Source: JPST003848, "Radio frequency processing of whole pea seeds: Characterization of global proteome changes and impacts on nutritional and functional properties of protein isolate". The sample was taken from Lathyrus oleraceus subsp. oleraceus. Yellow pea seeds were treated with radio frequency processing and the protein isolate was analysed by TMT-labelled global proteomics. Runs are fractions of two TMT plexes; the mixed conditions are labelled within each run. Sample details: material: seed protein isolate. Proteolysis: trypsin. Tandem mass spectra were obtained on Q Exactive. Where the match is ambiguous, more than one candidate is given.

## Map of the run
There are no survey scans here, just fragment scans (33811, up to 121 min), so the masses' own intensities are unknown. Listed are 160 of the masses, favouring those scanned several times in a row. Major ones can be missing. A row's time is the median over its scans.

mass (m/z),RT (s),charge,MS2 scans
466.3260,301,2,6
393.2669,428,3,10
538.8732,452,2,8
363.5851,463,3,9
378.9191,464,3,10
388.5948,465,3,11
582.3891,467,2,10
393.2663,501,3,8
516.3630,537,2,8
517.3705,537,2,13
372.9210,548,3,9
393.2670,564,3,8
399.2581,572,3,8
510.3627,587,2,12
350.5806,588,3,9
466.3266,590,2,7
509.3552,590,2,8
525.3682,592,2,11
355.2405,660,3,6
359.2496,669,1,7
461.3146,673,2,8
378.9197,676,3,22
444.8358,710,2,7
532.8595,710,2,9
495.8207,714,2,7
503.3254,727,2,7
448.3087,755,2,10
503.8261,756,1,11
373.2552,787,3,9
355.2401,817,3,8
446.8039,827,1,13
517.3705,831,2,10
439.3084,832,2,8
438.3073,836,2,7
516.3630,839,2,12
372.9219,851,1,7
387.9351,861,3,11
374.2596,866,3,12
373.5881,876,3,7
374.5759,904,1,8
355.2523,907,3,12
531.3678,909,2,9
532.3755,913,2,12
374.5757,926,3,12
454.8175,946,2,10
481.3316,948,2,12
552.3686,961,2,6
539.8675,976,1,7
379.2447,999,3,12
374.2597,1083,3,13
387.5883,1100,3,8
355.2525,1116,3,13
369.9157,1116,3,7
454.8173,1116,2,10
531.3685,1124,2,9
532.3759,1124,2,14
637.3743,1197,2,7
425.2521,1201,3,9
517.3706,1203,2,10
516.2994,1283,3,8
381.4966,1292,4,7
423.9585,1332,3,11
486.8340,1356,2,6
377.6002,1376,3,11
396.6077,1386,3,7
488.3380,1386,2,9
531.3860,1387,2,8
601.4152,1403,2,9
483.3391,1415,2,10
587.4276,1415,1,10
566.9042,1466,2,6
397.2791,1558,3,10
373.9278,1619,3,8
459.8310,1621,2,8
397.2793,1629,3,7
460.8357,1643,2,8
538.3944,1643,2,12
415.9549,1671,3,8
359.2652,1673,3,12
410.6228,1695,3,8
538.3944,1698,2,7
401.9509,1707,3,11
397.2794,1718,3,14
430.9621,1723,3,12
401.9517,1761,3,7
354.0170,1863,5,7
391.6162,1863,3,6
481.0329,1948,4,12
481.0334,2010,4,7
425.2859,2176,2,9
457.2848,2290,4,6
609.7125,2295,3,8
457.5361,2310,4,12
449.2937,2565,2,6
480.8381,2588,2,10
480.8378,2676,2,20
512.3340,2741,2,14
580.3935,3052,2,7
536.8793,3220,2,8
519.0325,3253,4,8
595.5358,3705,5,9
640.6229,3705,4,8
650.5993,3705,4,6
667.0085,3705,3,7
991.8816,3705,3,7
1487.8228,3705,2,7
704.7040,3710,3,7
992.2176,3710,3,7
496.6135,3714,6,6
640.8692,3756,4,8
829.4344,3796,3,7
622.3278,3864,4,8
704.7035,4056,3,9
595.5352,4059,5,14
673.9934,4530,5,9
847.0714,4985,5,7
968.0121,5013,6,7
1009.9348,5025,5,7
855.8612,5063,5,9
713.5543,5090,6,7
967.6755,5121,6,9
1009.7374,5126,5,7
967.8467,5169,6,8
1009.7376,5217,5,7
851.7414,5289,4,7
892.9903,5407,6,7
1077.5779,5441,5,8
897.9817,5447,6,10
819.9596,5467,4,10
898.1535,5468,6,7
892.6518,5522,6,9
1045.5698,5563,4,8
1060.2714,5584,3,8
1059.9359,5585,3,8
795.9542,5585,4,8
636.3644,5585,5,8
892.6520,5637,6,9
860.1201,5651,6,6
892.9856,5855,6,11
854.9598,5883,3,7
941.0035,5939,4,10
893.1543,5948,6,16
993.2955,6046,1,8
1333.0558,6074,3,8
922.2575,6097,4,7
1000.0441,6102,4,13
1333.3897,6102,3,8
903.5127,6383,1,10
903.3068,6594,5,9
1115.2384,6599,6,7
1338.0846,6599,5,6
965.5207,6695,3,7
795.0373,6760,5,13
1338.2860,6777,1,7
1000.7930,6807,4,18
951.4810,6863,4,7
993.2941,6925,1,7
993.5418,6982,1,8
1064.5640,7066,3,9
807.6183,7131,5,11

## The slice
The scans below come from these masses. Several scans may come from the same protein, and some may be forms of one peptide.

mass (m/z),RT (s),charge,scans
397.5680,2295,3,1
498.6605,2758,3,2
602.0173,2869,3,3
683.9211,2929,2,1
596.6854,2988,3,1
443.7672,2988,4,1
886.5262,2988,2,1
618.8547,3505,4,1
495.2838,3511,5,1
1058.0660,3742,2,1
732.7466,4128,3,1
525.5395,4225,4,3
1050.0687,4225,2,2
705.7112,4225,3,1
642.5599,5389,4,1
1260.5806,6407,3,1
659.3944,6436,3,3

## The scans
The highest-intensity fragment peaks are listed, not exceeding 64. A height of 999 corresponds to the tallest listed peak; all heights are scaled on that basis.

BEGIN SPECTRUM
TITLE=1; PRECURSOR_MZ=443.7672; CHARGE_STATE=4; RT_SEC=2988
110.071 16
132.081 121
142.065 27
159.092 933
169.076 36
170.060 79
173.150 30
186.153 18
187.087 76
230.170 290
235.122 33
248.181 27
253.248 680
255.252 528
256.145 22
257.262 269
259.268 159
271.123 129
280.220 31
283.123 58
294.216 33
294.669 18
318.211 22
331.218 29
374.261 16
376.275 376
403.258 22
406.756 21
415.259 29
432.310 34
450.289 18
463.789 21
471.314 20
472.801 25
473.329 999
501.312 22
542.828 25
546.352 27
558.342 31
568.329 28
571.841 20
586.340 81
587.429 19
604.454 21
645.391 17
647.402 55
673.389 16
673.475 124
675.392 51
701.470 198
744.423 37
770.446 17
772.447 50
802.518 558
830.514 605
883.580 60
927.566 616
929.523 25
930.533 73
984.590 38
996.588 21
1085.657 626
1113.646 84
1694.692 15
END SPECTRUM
ID: (tmt)-K(tmt)NEPWWPK(tmt)
Probability correct: 99%
Competing matches: nothing close
Peaks accounted for: 473.329 y2; 159.092 imm. W; 1085.657 a5; 927.566 b4; 830.514 b3; 802.518 a3; 376.275 y1; 230.170 cleaved tag; 701.470 b2; 673.475 a2; 1113.646 b5; 294.216 b1²⁺; 406.756 b3-H2O²⁺; 587.429 b1

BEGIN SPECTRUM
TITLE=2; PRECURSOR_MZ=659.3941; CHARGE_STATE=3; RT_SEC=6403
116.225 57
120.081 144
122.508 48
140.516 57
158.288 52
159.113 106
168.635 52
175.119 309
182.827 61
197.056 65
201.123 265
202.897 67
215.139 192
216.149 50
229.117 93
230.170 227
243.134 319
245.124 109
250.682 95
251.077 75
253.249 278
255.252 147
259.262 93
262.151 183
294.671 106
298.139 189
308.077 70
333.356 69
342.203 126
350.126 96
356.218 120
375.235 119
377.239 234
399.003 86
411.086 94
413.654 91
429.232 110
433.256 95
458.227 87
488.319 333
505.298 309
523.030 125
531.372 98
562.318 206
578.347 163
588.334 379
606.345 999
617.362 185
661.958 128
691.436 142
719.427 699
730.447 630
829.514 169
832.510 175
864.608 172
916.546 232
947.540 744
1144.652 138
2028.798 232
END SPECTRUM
ID: (tmt)-FQTLIDLSVIEILSR
Probability correct: 99%
Competing matches: nothing close
Peaks accounted for: 606.345 b3; 947.540 b6; 719.427 b4; 730.447 y6; 588.334 b3-H2O; 488.319 y4; 243.134 internal IE; 175.119 y1; 505.298 b2; 201.123 internal LS; 377.239 b1; 916.546 y8; 230.170 cleaved tag; 215.139 internal TL; 617.362 y5; 262.151 y2; 832.510 b5; 829.514 y7; 578.347 a3; 120.081 imm. F; 691.436 a4; 1144.652 y10; 342.203 internal LID; 356.218 internal IEI; 375.235 y3; 429.232 internal IDLS; 245.124 y2-NH3; 229.117 internal ID

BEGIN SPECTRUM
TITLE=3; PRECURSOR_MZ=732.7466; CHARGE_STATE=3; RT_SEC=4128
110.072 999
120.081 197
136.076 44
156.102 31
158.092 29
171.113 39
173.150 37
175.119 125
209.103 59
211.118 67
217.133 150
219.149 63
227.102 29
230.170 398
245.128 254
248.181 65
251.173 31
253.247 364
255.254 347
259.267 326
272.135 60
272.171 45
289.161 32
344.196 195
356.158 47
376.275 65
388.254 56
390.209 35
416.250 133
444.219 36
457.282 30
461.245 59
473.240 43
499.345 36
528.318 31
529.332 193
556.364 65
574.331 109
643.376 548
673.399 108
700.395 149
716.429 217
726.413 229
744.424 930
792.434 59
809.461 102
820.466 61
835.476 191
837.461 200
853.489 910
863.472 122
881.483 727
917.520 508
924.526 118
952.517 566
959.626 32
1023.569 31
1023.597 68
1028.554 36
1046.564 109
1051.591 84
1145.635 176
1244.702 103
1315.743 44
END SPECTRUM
ID: (tmt)-WLNTHAVVEPFVIATNR
Probability correct: 99%
Competing matches: nothing close
Peaks accounted for: 110.072 imm. H; 744.424 b4; 853.489 a5; 881.483 b5; 952.517 b6; 643.376 b3; 917.520 y8; 230.170 cleaved tag; 245.128 internal PF; 726.413 b4-H2O; 716.429 a4; 120.081 imm. F; 344.196 internal PFV; 529.332 b2; 1145.635 y10; 217.133 internal PF-CO; 416.250 b1; 175.119 y1; 863.472 b5-H2O; 924.526 a6; 1046.564 y9; 574.331 y5; 673.399 y6; 1244.702 y11; 1051.591 b7; 1023.597 a7; 820.466 y7; 272.135 y2-NH3; 209.103 internal HA; 461.245 y4; 388.254 a1; 1315.743 y12; 473.240 internal VEPF; 171.113 internal AV; 444.219 y4-NH3; 1028.554 y9-H2O; 390.209 y3; 289.161 y2; 528.318 internal PFVIA; 457.282 internal PFVI; 227.102 internal EP; 158.092 y1-NH3

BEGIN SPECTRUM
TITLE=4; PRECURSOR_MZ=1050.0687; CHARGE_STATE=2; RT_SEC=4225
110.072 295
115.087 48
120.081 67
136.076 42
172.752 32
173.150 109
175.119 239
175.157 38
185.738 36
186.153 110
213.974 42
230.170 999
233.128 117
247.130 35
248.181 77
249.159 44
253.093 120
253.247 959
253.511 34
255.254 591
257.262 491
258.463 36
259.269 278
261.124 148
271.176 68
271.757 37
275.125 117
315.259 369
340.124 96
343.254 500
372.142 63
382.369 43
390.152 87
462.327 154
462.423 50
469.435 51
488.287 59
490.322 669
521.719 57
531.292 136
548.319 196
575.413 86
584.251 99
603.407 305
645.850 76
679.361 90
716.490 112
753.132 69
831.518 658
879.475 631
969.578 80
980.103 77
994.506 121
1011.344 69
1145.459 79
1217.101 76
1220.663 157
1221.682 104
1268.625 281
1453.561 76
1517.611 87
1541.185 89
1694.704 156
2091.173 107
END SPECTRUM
ID: (tmt)-LFLLDHHDSIMPYLR
Probability correct: 90%
Competing matches: (tmt)-LFILDHHDSLMPYLR 5%
The sequence fits with Ile and with Leu.
Peaks accounted for (best match): 230.170 cleaved tag; 490.322 b2; 831.518 b5; 879.475 y7; 343.254 b1; 315.259 a1; 603.407 b3; 110.072 imm. H; 1268.625 y10; 175.119 y1; 548.319 y4; 1220.663 b8; 462.327 a2; 261.124 internal PY; 531.292 y4-NH3; 994.506 y8; 253.093 internal DH; 233.128 internal PY-CO; 275.125 internal HH; 716.490 b4; 340.124 internal HDS; 679.361 y5; 390.152 internal DHH; 575.413 a3; 271.176 y2-NH3; 120.081 imm. F; 136.076 imm. Y; 247.130 internal HH-CO

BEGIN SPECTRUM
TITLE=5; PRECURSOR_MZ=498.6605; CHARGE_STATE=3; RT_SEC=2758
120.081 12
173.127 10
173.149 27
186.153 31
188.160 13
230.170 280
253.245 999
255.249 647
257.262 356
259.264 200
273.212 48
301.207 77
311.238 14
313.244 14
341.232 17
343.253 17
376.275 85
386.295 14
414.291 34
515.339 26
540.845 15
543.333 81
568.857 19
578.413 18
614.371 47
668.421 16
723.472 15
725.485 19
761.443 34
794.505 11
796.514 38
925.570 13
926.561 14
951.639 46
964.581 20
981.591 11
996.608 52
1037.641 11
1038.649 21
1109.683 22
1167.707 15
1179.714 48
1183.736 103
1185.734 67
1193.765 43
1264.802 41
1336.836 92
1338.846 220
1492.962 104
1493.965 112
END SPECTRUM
ID: (tmt)-ALEAFK(tmt)K(tmt)
Probability correct: 90%
Competing matches: nothing close
Peaks accounted for: 230.170 cleaved tag; 1493.965 p; 376.275 y1; 543.333 b3; 301.207 b1; 273.212 a1; 614.371 b4; 951.639 y4; 1193.765 y6; 761.443 b5; 414.291 b2; 515.339 a3; 540.845 y5²⁺; 386.295 a2; 120.081 imm. F

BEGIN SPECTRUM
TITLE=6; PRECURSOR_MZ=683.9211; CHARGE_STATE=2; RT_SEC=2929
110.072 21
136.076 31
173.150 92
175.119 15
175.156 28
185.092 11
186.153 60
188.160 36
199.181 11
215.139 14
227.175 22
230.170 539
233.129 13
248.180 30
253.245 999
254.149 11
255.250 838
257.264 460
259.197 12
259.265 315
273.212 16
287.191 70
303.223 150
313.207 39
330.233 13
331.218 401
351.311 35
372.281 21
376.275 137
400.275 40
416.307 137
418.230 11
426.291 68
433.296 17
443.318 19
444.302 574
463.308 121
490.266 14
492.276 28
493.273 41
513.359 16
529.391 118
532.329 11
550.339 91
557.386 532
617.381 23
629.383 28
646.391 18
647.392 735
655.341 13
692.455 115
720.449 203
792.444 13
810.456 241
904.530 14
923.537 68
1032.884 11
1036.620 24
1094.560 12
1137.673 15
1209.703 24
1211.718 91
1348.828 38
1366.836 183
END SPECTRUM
ID: (tmt)-TLLYPSSK(tmt)
Probability correct: 99%
Competing matches: nothing close
Peaks accounted for: 647.392 y4; 444.302 b2; 230.170 cleaved tag; 557.386 b3; 331.218 b1; 810.456 y5; 720.449 b4; 1366.836 p; 303.223 a1; 376.275 y1; 416.307 a2; 463.308 y2; 529.391 a3; 692.455 a4; 550.339 y3; 426.291 b2-H2O; 923.537 y6; 136.076 imm. Y; 629.383 y4-H2O; 1036.620 y7; 227.175 internal LL; 904.530 b6; 792.444 y5-H2O; 532.329 y3-H2O; 199.181 internal LL-CO; 185.092 internal PS

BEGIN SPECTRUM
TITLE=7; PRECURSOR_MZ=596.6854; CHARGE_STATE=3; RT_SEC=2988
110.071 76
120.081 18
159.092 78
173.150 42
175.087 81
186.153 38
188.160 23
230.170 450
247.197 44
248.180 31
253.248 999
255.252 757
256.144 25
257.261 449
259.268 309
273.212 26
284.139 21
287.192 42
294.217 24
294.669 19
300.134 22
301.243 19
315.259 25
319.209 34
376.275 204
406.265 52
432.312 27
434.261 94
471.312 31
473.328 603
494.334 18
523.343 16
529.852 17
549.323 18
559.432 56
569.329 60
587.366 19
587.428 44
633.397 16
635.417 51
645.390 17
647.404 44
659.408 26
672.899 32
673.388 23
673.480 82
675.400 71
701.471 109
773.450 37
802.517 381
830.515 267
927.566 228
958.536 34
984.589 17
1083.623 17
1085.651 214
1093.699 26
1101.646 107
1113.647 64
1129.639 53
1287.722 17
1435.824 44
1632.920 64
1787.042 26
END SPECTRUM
ID: (tmt)-K(tmt)NEPWW(ox)PK(tmt)
Probability correct: 45%
Competing matches: (tmt)-K(tmt)NEPW(ox)WPK(tmt) 30%; other 25%
Too few site-determining ions to place the modification firmly.
Peaks accounted for (best match): 473.328 y2; 230.170 cleaved tag; 802.517 a3; 830.515 b3; 927.566 b4; 1085.651 a5; 376.275 y1; 701.471 b2; 673.480 a2; 159.092 imm. W; 675.400 y3; 1113.647 b5; 559.432 a1; 587.428 b1; 958.536 y5; 294.217 b1²⁺

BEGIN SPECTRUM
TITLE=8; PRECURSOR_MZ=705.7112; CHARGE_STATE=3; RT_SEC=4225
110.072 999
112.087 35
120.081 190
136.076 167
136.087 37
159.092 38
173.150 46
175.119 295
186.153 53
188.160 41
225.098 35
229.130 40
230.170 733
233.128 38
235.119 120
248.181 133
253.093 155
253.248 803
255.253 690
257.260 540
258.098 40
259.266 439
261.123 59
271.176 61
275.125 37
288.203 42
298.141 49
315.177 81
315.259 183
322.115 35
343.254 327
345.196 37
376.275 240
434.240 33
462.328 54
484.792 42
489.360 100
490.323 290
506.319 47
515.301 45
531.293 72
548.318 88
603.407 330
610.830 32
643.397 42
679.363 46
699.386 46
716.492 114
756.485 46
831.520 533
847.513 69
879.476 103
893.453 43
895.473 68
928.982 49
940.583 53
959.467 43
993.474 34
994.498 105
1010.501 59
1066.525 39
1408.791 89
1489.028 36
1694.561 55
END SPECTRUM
Against scan 4, this peptide measures about 15.99 Da heavier. Recurring here: scan 4's b1, b2, b3, b4, b5, y1 and y4. Shifted by that mass: that scan's y7 to 895.473, y8 to 1010.501.
ID: (tmt)-LFLLDHHDSIM(ox)PYLR
Probability correct: 80%
Competing matches: (tmt)-LFILDHHDSLM(ox)PYLR 20%
The sequence fits with Ile and with Leu.
Peaks accounted for (best match): 110.072 imm. H; 230.170 cleaved tag; 831.520 b5; 603.407 b3; 343.254 b1; 175.119 y1; 490.323 b2; 120.081 imm. F; 315.259 a1; 136.076 imm. Y; 253.093 internal DH; 716.492 b4; 548.318 y4; 531.293 y4-NH3; 895.473 y7; 271.176 y2-NH3; 1010.501 y8; 261.123 internal PY; 462.328 a2; 288.203 y2; 484.792 b6²⁺; 233.128 internal PY-CO; 275.125 internal HH; 225.098 internal DH-CO; 112.087 imm. R-NH3; 993.474 y8-NH3; 434.240 y3-NH3; 610.830 b8²⁺

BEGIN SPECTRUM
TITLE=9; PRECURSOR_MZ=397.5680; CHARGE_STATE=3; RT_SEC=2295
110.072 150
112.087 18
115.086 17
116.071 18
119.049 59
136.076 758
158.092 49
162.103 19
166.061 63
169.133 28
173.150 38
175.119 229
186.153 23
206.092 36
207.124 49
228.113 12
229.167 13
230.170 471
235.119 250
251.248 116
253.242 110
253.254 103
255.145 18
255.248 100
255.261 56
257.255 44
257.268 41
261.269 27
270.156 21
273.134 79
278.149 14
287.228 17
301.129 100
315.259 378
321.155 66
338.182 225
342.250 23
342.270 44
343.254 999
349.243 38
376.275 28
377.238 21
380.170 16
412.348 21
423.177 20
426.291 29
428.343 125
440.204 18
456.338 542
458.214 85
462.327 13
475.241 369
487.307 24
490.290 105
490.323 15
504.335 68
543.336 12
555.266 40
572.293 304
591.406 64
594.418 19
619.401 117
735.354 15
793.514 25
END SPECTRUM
ID: (tmt)-LLYPHYR
Probability correct: 99%
Competing matches: nothing close
Peaks accounted for: 343.254 b1; 136.076 imm. Y; 456.338 b2; 230.170 cleaved tag; 315.259 a1; 475.241 y3; 572.293 y4; 235.119 internal PH; 175.119 y1; 338.182 y2; 110.072 imm. H; 428.343 a2; 619.401 b3; 301.129 internal HY; 458.214 y3-NH3; 273.134 internal HY-CO; 321.155 y2-NH3; 591.406 a3; 207.124 internal PH-CO; 158.092 y1-NH3; 555.266 y4-NH3; 112.087 imm. R-NH3; 735.354 y5

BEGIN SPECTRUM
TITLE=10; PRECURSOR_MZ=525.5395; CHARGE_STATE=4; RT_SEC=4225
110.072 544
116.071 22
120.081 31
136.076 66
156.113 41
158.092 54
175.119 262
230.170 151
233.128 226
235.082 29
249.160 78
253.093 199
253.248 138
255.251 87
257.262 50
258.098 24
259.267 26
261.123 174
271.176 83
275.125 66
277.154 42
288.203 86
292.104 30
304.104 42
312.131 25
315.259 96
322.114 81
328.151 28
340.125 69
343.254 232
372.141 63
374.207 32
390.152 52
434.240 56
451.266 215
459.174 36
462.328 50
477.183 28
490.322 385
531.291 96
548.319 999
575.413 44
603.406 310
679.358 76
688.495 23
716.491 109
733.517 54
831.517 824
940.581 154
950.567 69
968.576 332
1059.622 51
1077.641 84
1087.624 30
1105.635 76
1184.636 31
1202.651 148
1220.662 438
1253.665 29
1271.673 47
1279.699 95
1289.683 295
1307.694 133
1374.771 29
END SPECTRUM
Same neutral mass as scan 4, in a different charge state and at about the same time. Shared peaks include scan 4's b2, b3, b4, b5, b8, y1, y4 and y5.
ID: (tmt)-LFLLDHHDSIMPYLR
Probability correct: 80%
Competing matches: (tmt)-LFILDHHDSLMPYLR 20%
The sequence fits with Ile and with Leu.
Peaks accounted for (best match): 548.319 y4; 831.517 b5; 110.072 imm. H; 1220.662 b8; 490.322 b2; 968.576 b6; 603.406 b3; 1289.683 b9-H2O; 175.119 y1; 343.254 b1; 233.128 internal PY-CO; 451.266 y3; 253.093 internal DH; 261.123 internal PY; 940.581 a6; 230.170 cleaved tag; 1202.651 b8-H2O; 1307.694 b9; 716.491 b4; 315.259 a1; 531.291 y4-NH3; 1279.699 a9; 288.203 y2; 1077.641 a7; 271.176 y2-NH3; 322.114 internal HDS-H2O; 249.160 internal YL-CO; 1105.635 b7; 679.358 y5; 950.567 b6-H2O; 340.125 internal HDS; 275.125 internal HH; 136.076 imm. Y; 434.240 y3-NH3; 158.092 y1-NH3; 390.152 internal DHH; 462.328 a2; 575.413 a3; 277.154 internal YL; 374.207 internal PYL; 120.081 imm. F; 1087.624 b7-H2O; 477.183 internal HHDS; 688.495 a4

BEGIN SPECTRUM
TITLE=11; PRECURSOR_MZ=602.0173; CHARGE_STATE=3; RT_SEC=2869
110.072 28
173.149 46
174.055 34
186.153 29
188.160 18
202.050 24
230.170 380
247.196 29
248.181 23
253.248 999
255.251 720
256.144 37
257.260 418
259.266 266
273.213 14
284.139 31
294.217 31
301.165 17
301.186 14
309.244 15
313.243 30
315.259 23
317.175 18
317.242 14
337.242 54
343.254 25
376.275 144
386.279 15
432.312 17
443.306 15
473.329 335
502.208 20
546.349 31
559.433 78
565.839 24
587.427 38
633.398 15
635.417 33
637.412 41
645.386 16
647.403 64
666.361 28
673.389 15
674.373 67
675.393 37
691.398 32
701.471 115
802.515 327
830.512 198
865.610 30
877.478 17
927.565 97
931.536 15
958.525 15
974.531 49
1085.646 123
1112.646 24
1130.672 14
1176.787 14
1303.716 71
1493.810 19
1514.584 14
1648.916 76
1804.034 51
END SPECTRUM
Compared with scan 1, this peptide measures about 31.99 Da heavier. Recurring here: that scan's b1, b1²⁺, b2, b3, b4, y1 and y2.
ID: (tmt)-K(tmt)NEPWW(diox)PK(tmt)
Probability correct: 90%
Competing matches: nothing close
Peaks accounted for: 230.170 cleaved tag; 473.329 y2; 802.515 a3; 830.512 b3; 376.275 y1; 701.471 b2; 927.565 b4; 559.433 a1; 674.373 y3-NH3; 1804.034 p; 974.531 y5; 587.427 b1; 691.398 y3; 294.217 b1²⁺; 666.361 b6²⁺; 502.208 internal PWW(diox); 877.478 y4; 673.389 y3-H2O

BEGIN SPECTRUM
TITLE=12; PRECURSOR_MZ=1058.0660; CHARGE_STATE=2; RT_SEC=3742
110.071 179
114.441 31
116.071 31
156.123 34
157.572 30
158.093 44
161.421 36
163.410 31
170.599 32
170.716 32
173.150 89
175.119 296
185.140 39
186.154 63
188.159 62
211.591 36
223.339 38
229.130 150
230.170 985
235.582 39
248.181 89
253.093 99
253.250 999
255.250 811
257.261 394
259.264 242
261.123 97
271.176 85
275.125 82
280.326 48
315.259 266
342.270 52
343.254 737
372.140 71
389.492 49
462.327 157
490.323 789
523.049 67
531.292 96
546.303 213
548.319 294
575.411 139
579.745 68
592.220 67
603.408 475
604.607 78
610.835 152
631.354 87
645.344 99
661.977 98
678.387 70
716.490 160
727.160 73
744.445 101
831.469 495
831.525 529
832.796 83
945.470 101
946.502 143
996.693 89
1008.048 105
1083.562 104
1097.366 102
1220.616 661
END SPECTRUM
Against scan 4, this peptide measures about 15.99 Da heavier. Shared peaks include scan 4's b1, b2, b3, b4, b5, y1 and y4.
ID: (tmt)-LFLLDHHDSIM(ox)PYLR
Probability correct: 80%
Competing matches: (tmt)-LFILDHHDSLM(ox)PYLR 20%
The sequence fits with Ile and with Leu.
Peaks accounted for (best match): 230.170 cleaved tag; 490.323 b2; 343.254 b1; 1220.616 y10-CH4SO; 831.525 b5; 831.469 y7-CH4SO; 603.408 b3; 175.119 y1; 548.319 y4; 315.259 a1; 110.071 imm. H; 716.490 b4; 462.327 a2; 610.835 b8²⁺; 946.502 y8-CH4SO; 575.411 a3; 1083.562 y9-CH4SO; 744.445 y6-CH4SO; 645.344 b9-H2O²⁺; 531.292 y4-NH3; 631.354 y5-CH4SO; 271.176 y2-NH3; 158.093 y1-NH3

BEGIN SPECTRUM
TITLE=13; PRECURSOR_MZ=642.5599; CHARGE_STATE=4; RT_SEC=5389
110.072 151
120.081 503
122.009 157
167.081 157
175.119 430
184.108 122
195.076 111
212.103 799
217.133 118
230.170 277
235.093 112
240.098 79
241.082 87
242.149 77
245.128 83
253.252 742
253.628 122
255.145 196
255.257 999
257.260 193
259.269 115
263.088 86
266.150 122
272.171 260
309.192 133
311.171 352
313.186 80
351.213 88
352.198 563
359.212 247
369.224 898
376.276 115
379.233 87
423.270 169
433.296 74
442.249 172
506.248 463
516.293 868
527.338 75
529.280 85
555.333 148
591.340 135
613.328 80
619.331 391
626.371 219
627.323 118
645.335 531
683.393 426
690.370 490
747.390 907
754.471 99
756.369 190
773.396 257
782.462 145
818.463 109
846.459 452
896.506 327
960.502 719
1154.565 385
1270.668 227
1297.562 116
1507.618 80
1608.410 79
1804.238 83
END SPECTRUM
ID: [+229.1629]-EM[+15.9949]LAGVNPNVIC[+45.9877]C[+45.9877]LQEFPPR
Probability correct: 90%
Competing matches: nothing close
Peaks accounted for: 747.390 b5; 369.224 y3; 516.293 y4; 212.103 internal NP; 960.502 b7; 352.198 y3-NH3; 645.335 y5; 120.081 imm. F; 690.370 b4; 506.248 b2; 846.459 b6; 175.119 y1; 683.393 b5-CH4SO; 619.331 b3; 1154.565 b9-NH3; 311.171 internal VNP; 896.506 b7-CH4SO; 230.170 cleaved tag; 272.171 y2; 773.396 y6; 359.212 b1; 1270.668 b10; 626.371 b4-CH4SO; 255.145 y2-NH3; 756.369 y6-NH3; 442.249 b2-CH4SO; 555.333 b3-CH4SO; 782.462 b6-CH4SO; 591.340 a3; 184.108 internal NP-CO; 627.323 y5-H2O; 217.133 internal FP-CO; 1297.562 y10; 235.093 internal IC[+45.9877]-CO; 818.463 a6; 351.213 y3-H2O; 263.088 internal IC[+45.9877]; 245.128 internal FP; 242.149 internal LQ

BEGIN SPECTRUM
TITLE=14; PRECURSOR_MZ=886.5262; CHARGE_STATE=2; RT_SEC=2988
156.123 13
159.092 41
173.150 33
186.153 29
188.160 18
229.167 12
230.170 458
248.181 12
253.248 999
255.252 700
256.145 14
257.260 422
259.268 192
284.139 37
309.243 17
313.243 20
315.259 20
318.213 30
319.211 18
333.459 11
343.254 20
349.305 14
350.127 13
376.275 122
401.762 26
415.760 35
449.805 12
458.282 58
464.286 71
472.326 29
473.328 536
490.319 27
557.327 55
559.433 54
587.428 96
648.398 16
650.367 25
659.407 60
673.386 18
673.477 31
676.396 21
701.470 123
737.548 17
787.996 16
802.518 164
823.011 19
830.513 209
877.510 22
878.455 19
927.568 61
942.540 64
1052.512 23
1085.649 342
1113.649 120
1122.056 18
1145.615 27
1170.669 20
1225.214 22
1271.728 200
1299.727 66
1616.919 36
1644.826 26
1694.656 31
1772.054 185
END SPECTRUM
The same neutral mass as scan 1, in a different charge state and at about the same time. Recurring here: that scan's b1, b2, b3, b4, b5, y1 and y2.
ID: (tmt)-K(tmt)NEPWWPK(tmt)
Probability correct: 99%
Competing matches: nothing close
Peaks accounted for: 473.328 y2; 230.170 cleaved tag; 1085.649 a5; 830.513 b3; 1271.728 a6; 1772.054 p; 802.518 a3; 701.470 b2; 376.275 y1; 1113.649 b5; 587.428 b1; 464.286 b4²⁺; 1299.727 b6; 942.540 y5; 927.568 b4; 659.407 y3; 557.327 b5²⁺; 559.433 a1; 159.092 imm. W; 673.477 a2; 650.367 b6²⁺

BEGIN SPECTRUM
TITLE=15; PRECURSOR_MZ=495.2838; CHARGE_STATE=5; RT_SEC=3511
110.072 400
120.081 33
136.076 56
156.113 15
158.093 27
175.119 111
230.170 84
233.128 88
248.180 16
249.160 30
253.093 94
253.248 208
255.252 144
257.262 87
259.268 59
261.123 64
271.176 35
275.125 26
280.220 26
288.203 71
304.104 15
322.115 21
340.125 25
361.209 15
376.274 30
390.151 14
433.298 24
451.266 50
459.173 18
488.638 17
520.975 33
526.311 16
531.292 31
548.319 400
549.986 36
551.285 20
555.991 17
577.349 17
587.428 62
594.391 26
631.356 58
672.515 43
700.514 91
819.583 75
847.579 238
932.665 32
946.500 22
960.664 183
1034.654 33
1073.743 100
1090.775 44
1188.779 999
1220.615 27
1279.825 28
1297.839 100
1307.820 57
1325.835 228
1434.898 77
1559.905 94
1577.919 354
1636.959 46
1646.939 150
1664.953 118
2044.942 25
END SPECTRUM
ID: (tmt)-K(tmt)LFLLDHHDSIM(ox)PYLR
Probability correct: 80%
Competing matches: (tmt)-K(tmt)LFILDHHDSLM(ox)PYLR 20%
The sequence fits with Ile and with Leu.
Peaks accounted for (best match): 1188.779 b6; 548.319 y4; 110.072 imm. H; 1577.919 b9; 847.579 b3; 1325.835 b7; 960.664 b4; 1646.939 b10-H2O; 1664.953 b10; 175.119 y1; 1073.743 b5; 1297.839 a7; 253.093 internal DH; 1559.905 b9-H2O; 700.514 b2; 233.128 internal PY-CO; 230.170 cleaved tag; 819.583 a3; 288.203 y2; 261.123 internal PY; 587.428 b1; 631.356 y5-CH4SO; 1307.820 b7-H2O; 136.076 imm. Y; 451.266 y3; 1636.959 a10; 672.515 a2; 271.176 y2-NH3; 120.081 imm. F; 932.665 a4; 531.292 y4-NH3; 158.093 y1-NH3; 1220.615 y10-CH4SO; 275.125 internal HH; 340.125 internal HDS; 946.500 y8-CH4SO; 322.115 internal HDS-H2O; 390.151 internal DHH

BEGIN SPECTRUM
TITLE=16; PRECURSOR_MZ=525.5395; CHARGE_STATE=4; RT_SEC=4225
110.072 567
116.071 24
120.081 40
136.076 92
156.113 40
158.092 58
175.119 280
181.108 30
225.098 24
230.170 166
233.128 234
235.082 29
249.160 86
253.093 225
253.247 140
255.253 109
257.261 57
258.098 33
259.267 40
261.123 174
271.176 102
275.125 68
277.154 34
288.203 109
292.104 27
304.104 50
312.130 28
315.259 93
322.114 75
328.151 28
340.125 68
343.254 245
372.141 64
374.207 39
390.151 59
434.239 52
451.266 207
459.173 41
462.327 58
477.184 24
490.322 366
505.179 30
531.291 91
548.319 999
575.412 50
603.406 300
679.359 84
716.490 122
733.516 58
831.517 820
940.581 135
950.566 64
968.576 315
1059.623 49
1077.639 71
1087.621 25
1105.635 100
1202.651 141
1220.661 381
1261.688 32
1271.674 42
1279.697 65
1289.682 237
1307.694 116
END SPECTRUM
The same neutral mass as scan 4, in a different charge state and at about the same time. The peaks in common include that scan's b2, b3, b4, b5, b8, y1, y4 and y5.
ID: (tmt)-LFLLDHHDSIMPYLR
Probability correct: 80%
Competing matches: (tmt)-LFILDHHDSLMPYLR 20%
The sequence fits with Ile and with Leu.
Peaks accounted for (best match): 548.319 y4; 831.517 b5; 110.072 imm. H; 1220.661 b8; 490.322 b2; 968.576 b6; 603.406 b3; 175.119 y1; 343.254 b1; 1289.682 b9-H2O; 233.128 internal PY-CO; 253.093 internal DH; 451.266 y3; 261.123 internal PY; 230.170 cleaved tag; 1202.651 b8-H2O; 940.581 a6; 716.490 b4; 1307.694 b9; 288.203 y2; 271.176 y2-NH3; 1105.635 b7; 315.259 a1; 136.076 imm. Y; 531.291 y4-NH3; 249.160 internal YL-CO; 679.359 y5; 322.114 internal HDS-H2O; 1077.639 a7; 275.125 internal HH; 340.125 internal HDS; 1279.697 a9; 950.566 b6-H2O; 390.151 internal DHH; 158.092 y1-NH3; 462.327 a2; 434.239 y3-NH3; 575.412 a3; 120.081 imm. F; 374.207 internal PYL; 277.154 internal YL; 505.179 internal DHHD; 1087.621 b7-H2O; 477.184 internal HHDS; 225.098 internal DH-CO

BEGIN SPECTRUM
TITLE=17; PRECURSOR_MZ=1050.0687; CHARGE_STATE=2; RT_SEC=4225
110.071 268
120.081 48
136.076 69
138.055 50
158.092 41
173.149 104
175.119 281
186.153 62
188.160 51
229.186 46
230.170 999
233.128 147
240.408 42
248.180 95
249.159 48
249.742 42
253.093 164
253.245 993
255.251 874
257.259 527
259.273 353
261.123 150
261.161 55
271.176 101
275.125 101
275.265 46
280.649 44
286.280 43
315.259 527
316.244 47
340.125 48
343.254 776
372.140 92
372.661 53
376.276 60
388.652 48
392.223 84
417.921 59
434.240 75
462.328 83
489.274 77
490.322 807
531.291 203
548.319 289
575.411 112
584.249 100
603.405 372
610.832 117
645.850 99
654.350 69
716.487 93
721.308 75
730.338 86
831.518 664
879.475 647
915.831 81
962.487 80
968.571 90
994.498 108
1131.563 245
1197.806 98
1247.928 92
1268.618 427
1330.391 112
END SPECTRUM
Same precursor as scan 4 and at about the same time. The peaks in common include that scan's b3, b4, b5, y1, y4, y7, y8 and y10.
ID: (tmt)-LFLLDHHDSIMPYLR
Probability correct: 90%
Competing matches: (tmt)-LFILDHHDSLMPYLR 5%
The sequence fits with Ile and with Leu.
Peaks accounted for (best match): 230.170 cleaved tag; 490.322 b2; 343.254 b1; 831.518 b5; 879.475 y7; 315.259 a1; 1268.618 y10; 603.405 b3; 548.319 y4; 175.119 y1; 110.071 imm. H; 1131.563 y9; 531.291 y4-NH3; 253.093 internal DH; 261.123 internal PY; 233.128 internal PY-CO; 610.832 b8²⁺; 575.411 a3; 994.498 y8; 275.125 internal HH; 271.176 y2-NH3; 716.487 b4; 968.571 b6; 462.328 a2; 489.274 internal FLLD; 434.240 y3-NH3; 654.350 b9²⁺; 136.076 imm. Y; 261.161 internal FL; 120.081 imm. F; 340.125 internal HDS; 158.092 y1-NH3

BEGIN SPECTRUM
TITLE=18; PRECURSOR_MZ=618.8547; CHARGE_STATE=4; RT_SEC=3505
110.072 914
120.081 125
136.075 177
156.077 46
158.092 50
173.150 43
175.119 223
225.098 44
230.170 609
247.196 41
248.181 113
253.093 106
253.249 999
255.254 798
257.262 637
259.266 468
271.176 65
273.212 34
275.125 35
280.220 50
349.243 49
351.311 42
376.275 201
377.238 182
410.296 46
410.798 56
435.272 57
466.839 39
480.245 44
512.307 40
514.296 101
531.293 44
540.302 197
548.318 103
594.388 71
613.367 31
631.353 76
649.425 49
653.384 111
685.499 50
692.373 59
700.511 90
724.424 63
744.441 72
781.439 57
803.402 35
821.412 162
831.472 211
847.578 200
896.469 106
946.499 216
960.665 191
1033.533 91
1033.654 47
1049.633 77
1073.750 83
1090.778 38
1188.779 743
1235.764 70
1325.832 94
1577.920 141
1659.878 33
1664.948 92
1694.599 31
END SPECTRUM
ID: (tmt)-K(tmt)LFLLDHHDSIM(ox)PYLR
Probability correct: 80%
Competing matches: (tmt)-K(tmt)LFILDHHDSLM(ox)PYLR 20%
The sequence fits with Ile and with Leu.
Peaks accounted for (best match): 110.072 imm. H; 1188.779 b6; 230.170 cleaved tag; 175.119 y1; 946.499 y8-CH4SO; 831.472 y7-CH4SO; 847.578 b3; 960.665 b4; 136.075 imm. Y; 1577.920 b9; 120.081 imm. F; 548.318 y4; 1325.832 b7; 1664.948 b10; 700.511 b2; 1073.750 b5; 631.353 y5-CH4SO; 744.441 y6-CH4SO; 271.176 y2-NH3; 158.092 y1-NH3; 531.293 y4-NH3

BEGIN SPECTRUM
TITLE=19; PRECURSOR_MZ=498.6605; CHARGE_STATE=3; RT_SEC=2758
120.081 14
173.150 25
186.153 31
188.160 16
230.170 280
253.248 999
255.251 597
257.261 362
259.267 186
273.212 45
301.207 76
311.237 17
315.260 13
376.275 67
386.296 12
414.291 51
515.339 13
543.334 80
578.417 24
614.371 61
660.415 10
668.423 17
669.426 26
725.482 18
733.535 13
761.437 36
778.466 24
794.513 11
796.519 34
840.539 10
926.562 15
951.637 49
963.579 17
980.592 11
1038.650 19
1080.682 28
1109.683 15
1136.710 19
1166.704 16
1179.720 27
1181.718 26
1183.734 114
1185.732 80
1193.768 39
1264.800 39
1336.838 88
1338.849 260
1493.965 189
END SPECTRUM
Same precursor as scan 5 and at about the same time. The peaks in common include that scan's b1, b2, b3, b4, b5, y1, y4 and y6.
ID: (tmt)-ALEAFK(tmt)K(tmt)
Probability correct: 90%
Competing matches: nothing close
Peaks accounted for: 230.170 cleaved tag; 1493.965 p; 543.334 b3; 301.207 b1; 376.275 y1; 614.371 b4; 414.291 b2; 951.637 y4; 273.212 a1; 1193.768 y6; 761.437 b5; 1080.682 y5; 120.081 imm. F; 733.535 y2; 515.339 a3; 386.296 a2

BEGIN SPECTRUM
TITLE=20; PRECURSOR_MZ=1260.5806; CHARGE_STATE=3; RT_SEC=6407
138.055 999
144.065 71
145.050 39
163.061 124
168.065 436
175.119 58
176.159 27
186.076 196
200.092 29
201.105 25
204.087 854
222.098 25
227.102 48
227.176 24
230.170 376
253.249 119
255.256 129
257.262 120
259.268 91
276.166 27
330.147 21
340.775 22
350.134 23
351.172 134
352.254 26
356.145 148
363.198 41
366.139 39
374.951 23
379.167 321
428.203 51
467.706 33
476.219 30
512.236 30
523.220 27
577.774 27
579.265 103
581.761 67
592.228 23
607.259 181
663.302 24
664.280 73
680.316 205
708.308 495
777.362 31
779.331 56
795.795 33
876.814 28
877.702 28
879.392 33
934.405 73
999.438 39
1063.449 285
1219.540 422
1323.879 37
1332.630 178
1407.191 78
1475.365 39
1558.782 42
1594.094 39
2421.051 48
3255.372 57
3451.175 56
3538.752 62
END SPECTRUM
ID: no peptide assigned

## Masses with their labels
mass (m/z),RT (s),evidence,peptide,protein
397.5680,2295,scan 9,(tmt)-LLYPHYR,LOX1.3
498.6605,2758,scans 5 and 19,(tmt)-ALEAFK(tmt)K(tmt),LOX1.3
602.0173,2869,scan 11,(tmt)-K(tmt)NEPWW(diox)PK(tmt),LOX1.3
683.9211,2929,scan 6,(tmt)-TLLYPSSK(tmt),LOX1.3
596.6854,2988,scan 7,(tmt)-K(tmt)NEPWW(ox)PK(tmt) (only a guess),"LOX1.3, if the peptide is right"
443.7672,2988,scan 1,(tmt)-K(tmt)NEPWWPK(tmt),LOX1.3
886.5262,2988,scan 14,(tmt)-K(tmt)NEPWWPK(tmt),LOX1.3
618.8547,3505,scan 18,(tmt)-K(tmt)LFLLDHHDSIM(ox)PYLR (I or L uncertain),LOX1.3
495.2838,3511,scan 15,(tmt)-K(tmt)LFLLDHHDSIM(ox)PYLR (I or L uncertain),LOX1.3
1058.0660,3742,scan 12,(tmt)-LFLLDHHDSIM(ox)PYLR (I or L uncertain),LOX1.3
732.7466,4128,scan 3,(tmt)-WLNTHAVVEPFVIATNR,LOX1.3
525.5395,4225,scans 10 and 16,(tmt)-LFLLDHHDSIMPYLR (I or L uncertain),LOX1.3
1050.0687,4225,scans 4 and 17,(tmt)-LFLLDHHDSIMPYLR,LOX1.3
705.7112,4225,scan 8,(tmt)-LFLLDHHDSIM(ox)PYLR (I or L uncertain),LOX1.3
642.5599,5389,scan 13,[+229.1629]-EM[+15.9949]LAGVNPNVIC[+45.9877]C[+45.9877]LQEFPPR,LOX1.3
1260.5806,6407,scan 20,unlabelled,-
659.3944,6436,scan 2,(tmt)-FQTLIDLSVIEILSR,LOX1.3 (or a close relative)

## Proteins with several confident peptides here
- Scans 1, 2, 3, 4, 5, 6, 8, 9, 10, 11, 12, 13, 14, 15, 16, 17, 18 and 19: 9 peptides of Seed linoleate 9S-lipoxygenase-3 (LOX1.3, P09918). These scans cover residues 371-390, 427-442, 523-539, 550-556, 684-691, 765-779, 801-807 and 840-847 of its 861 residues. 1 of the peptides could also come from a close relative. Scan 7 may belong here too.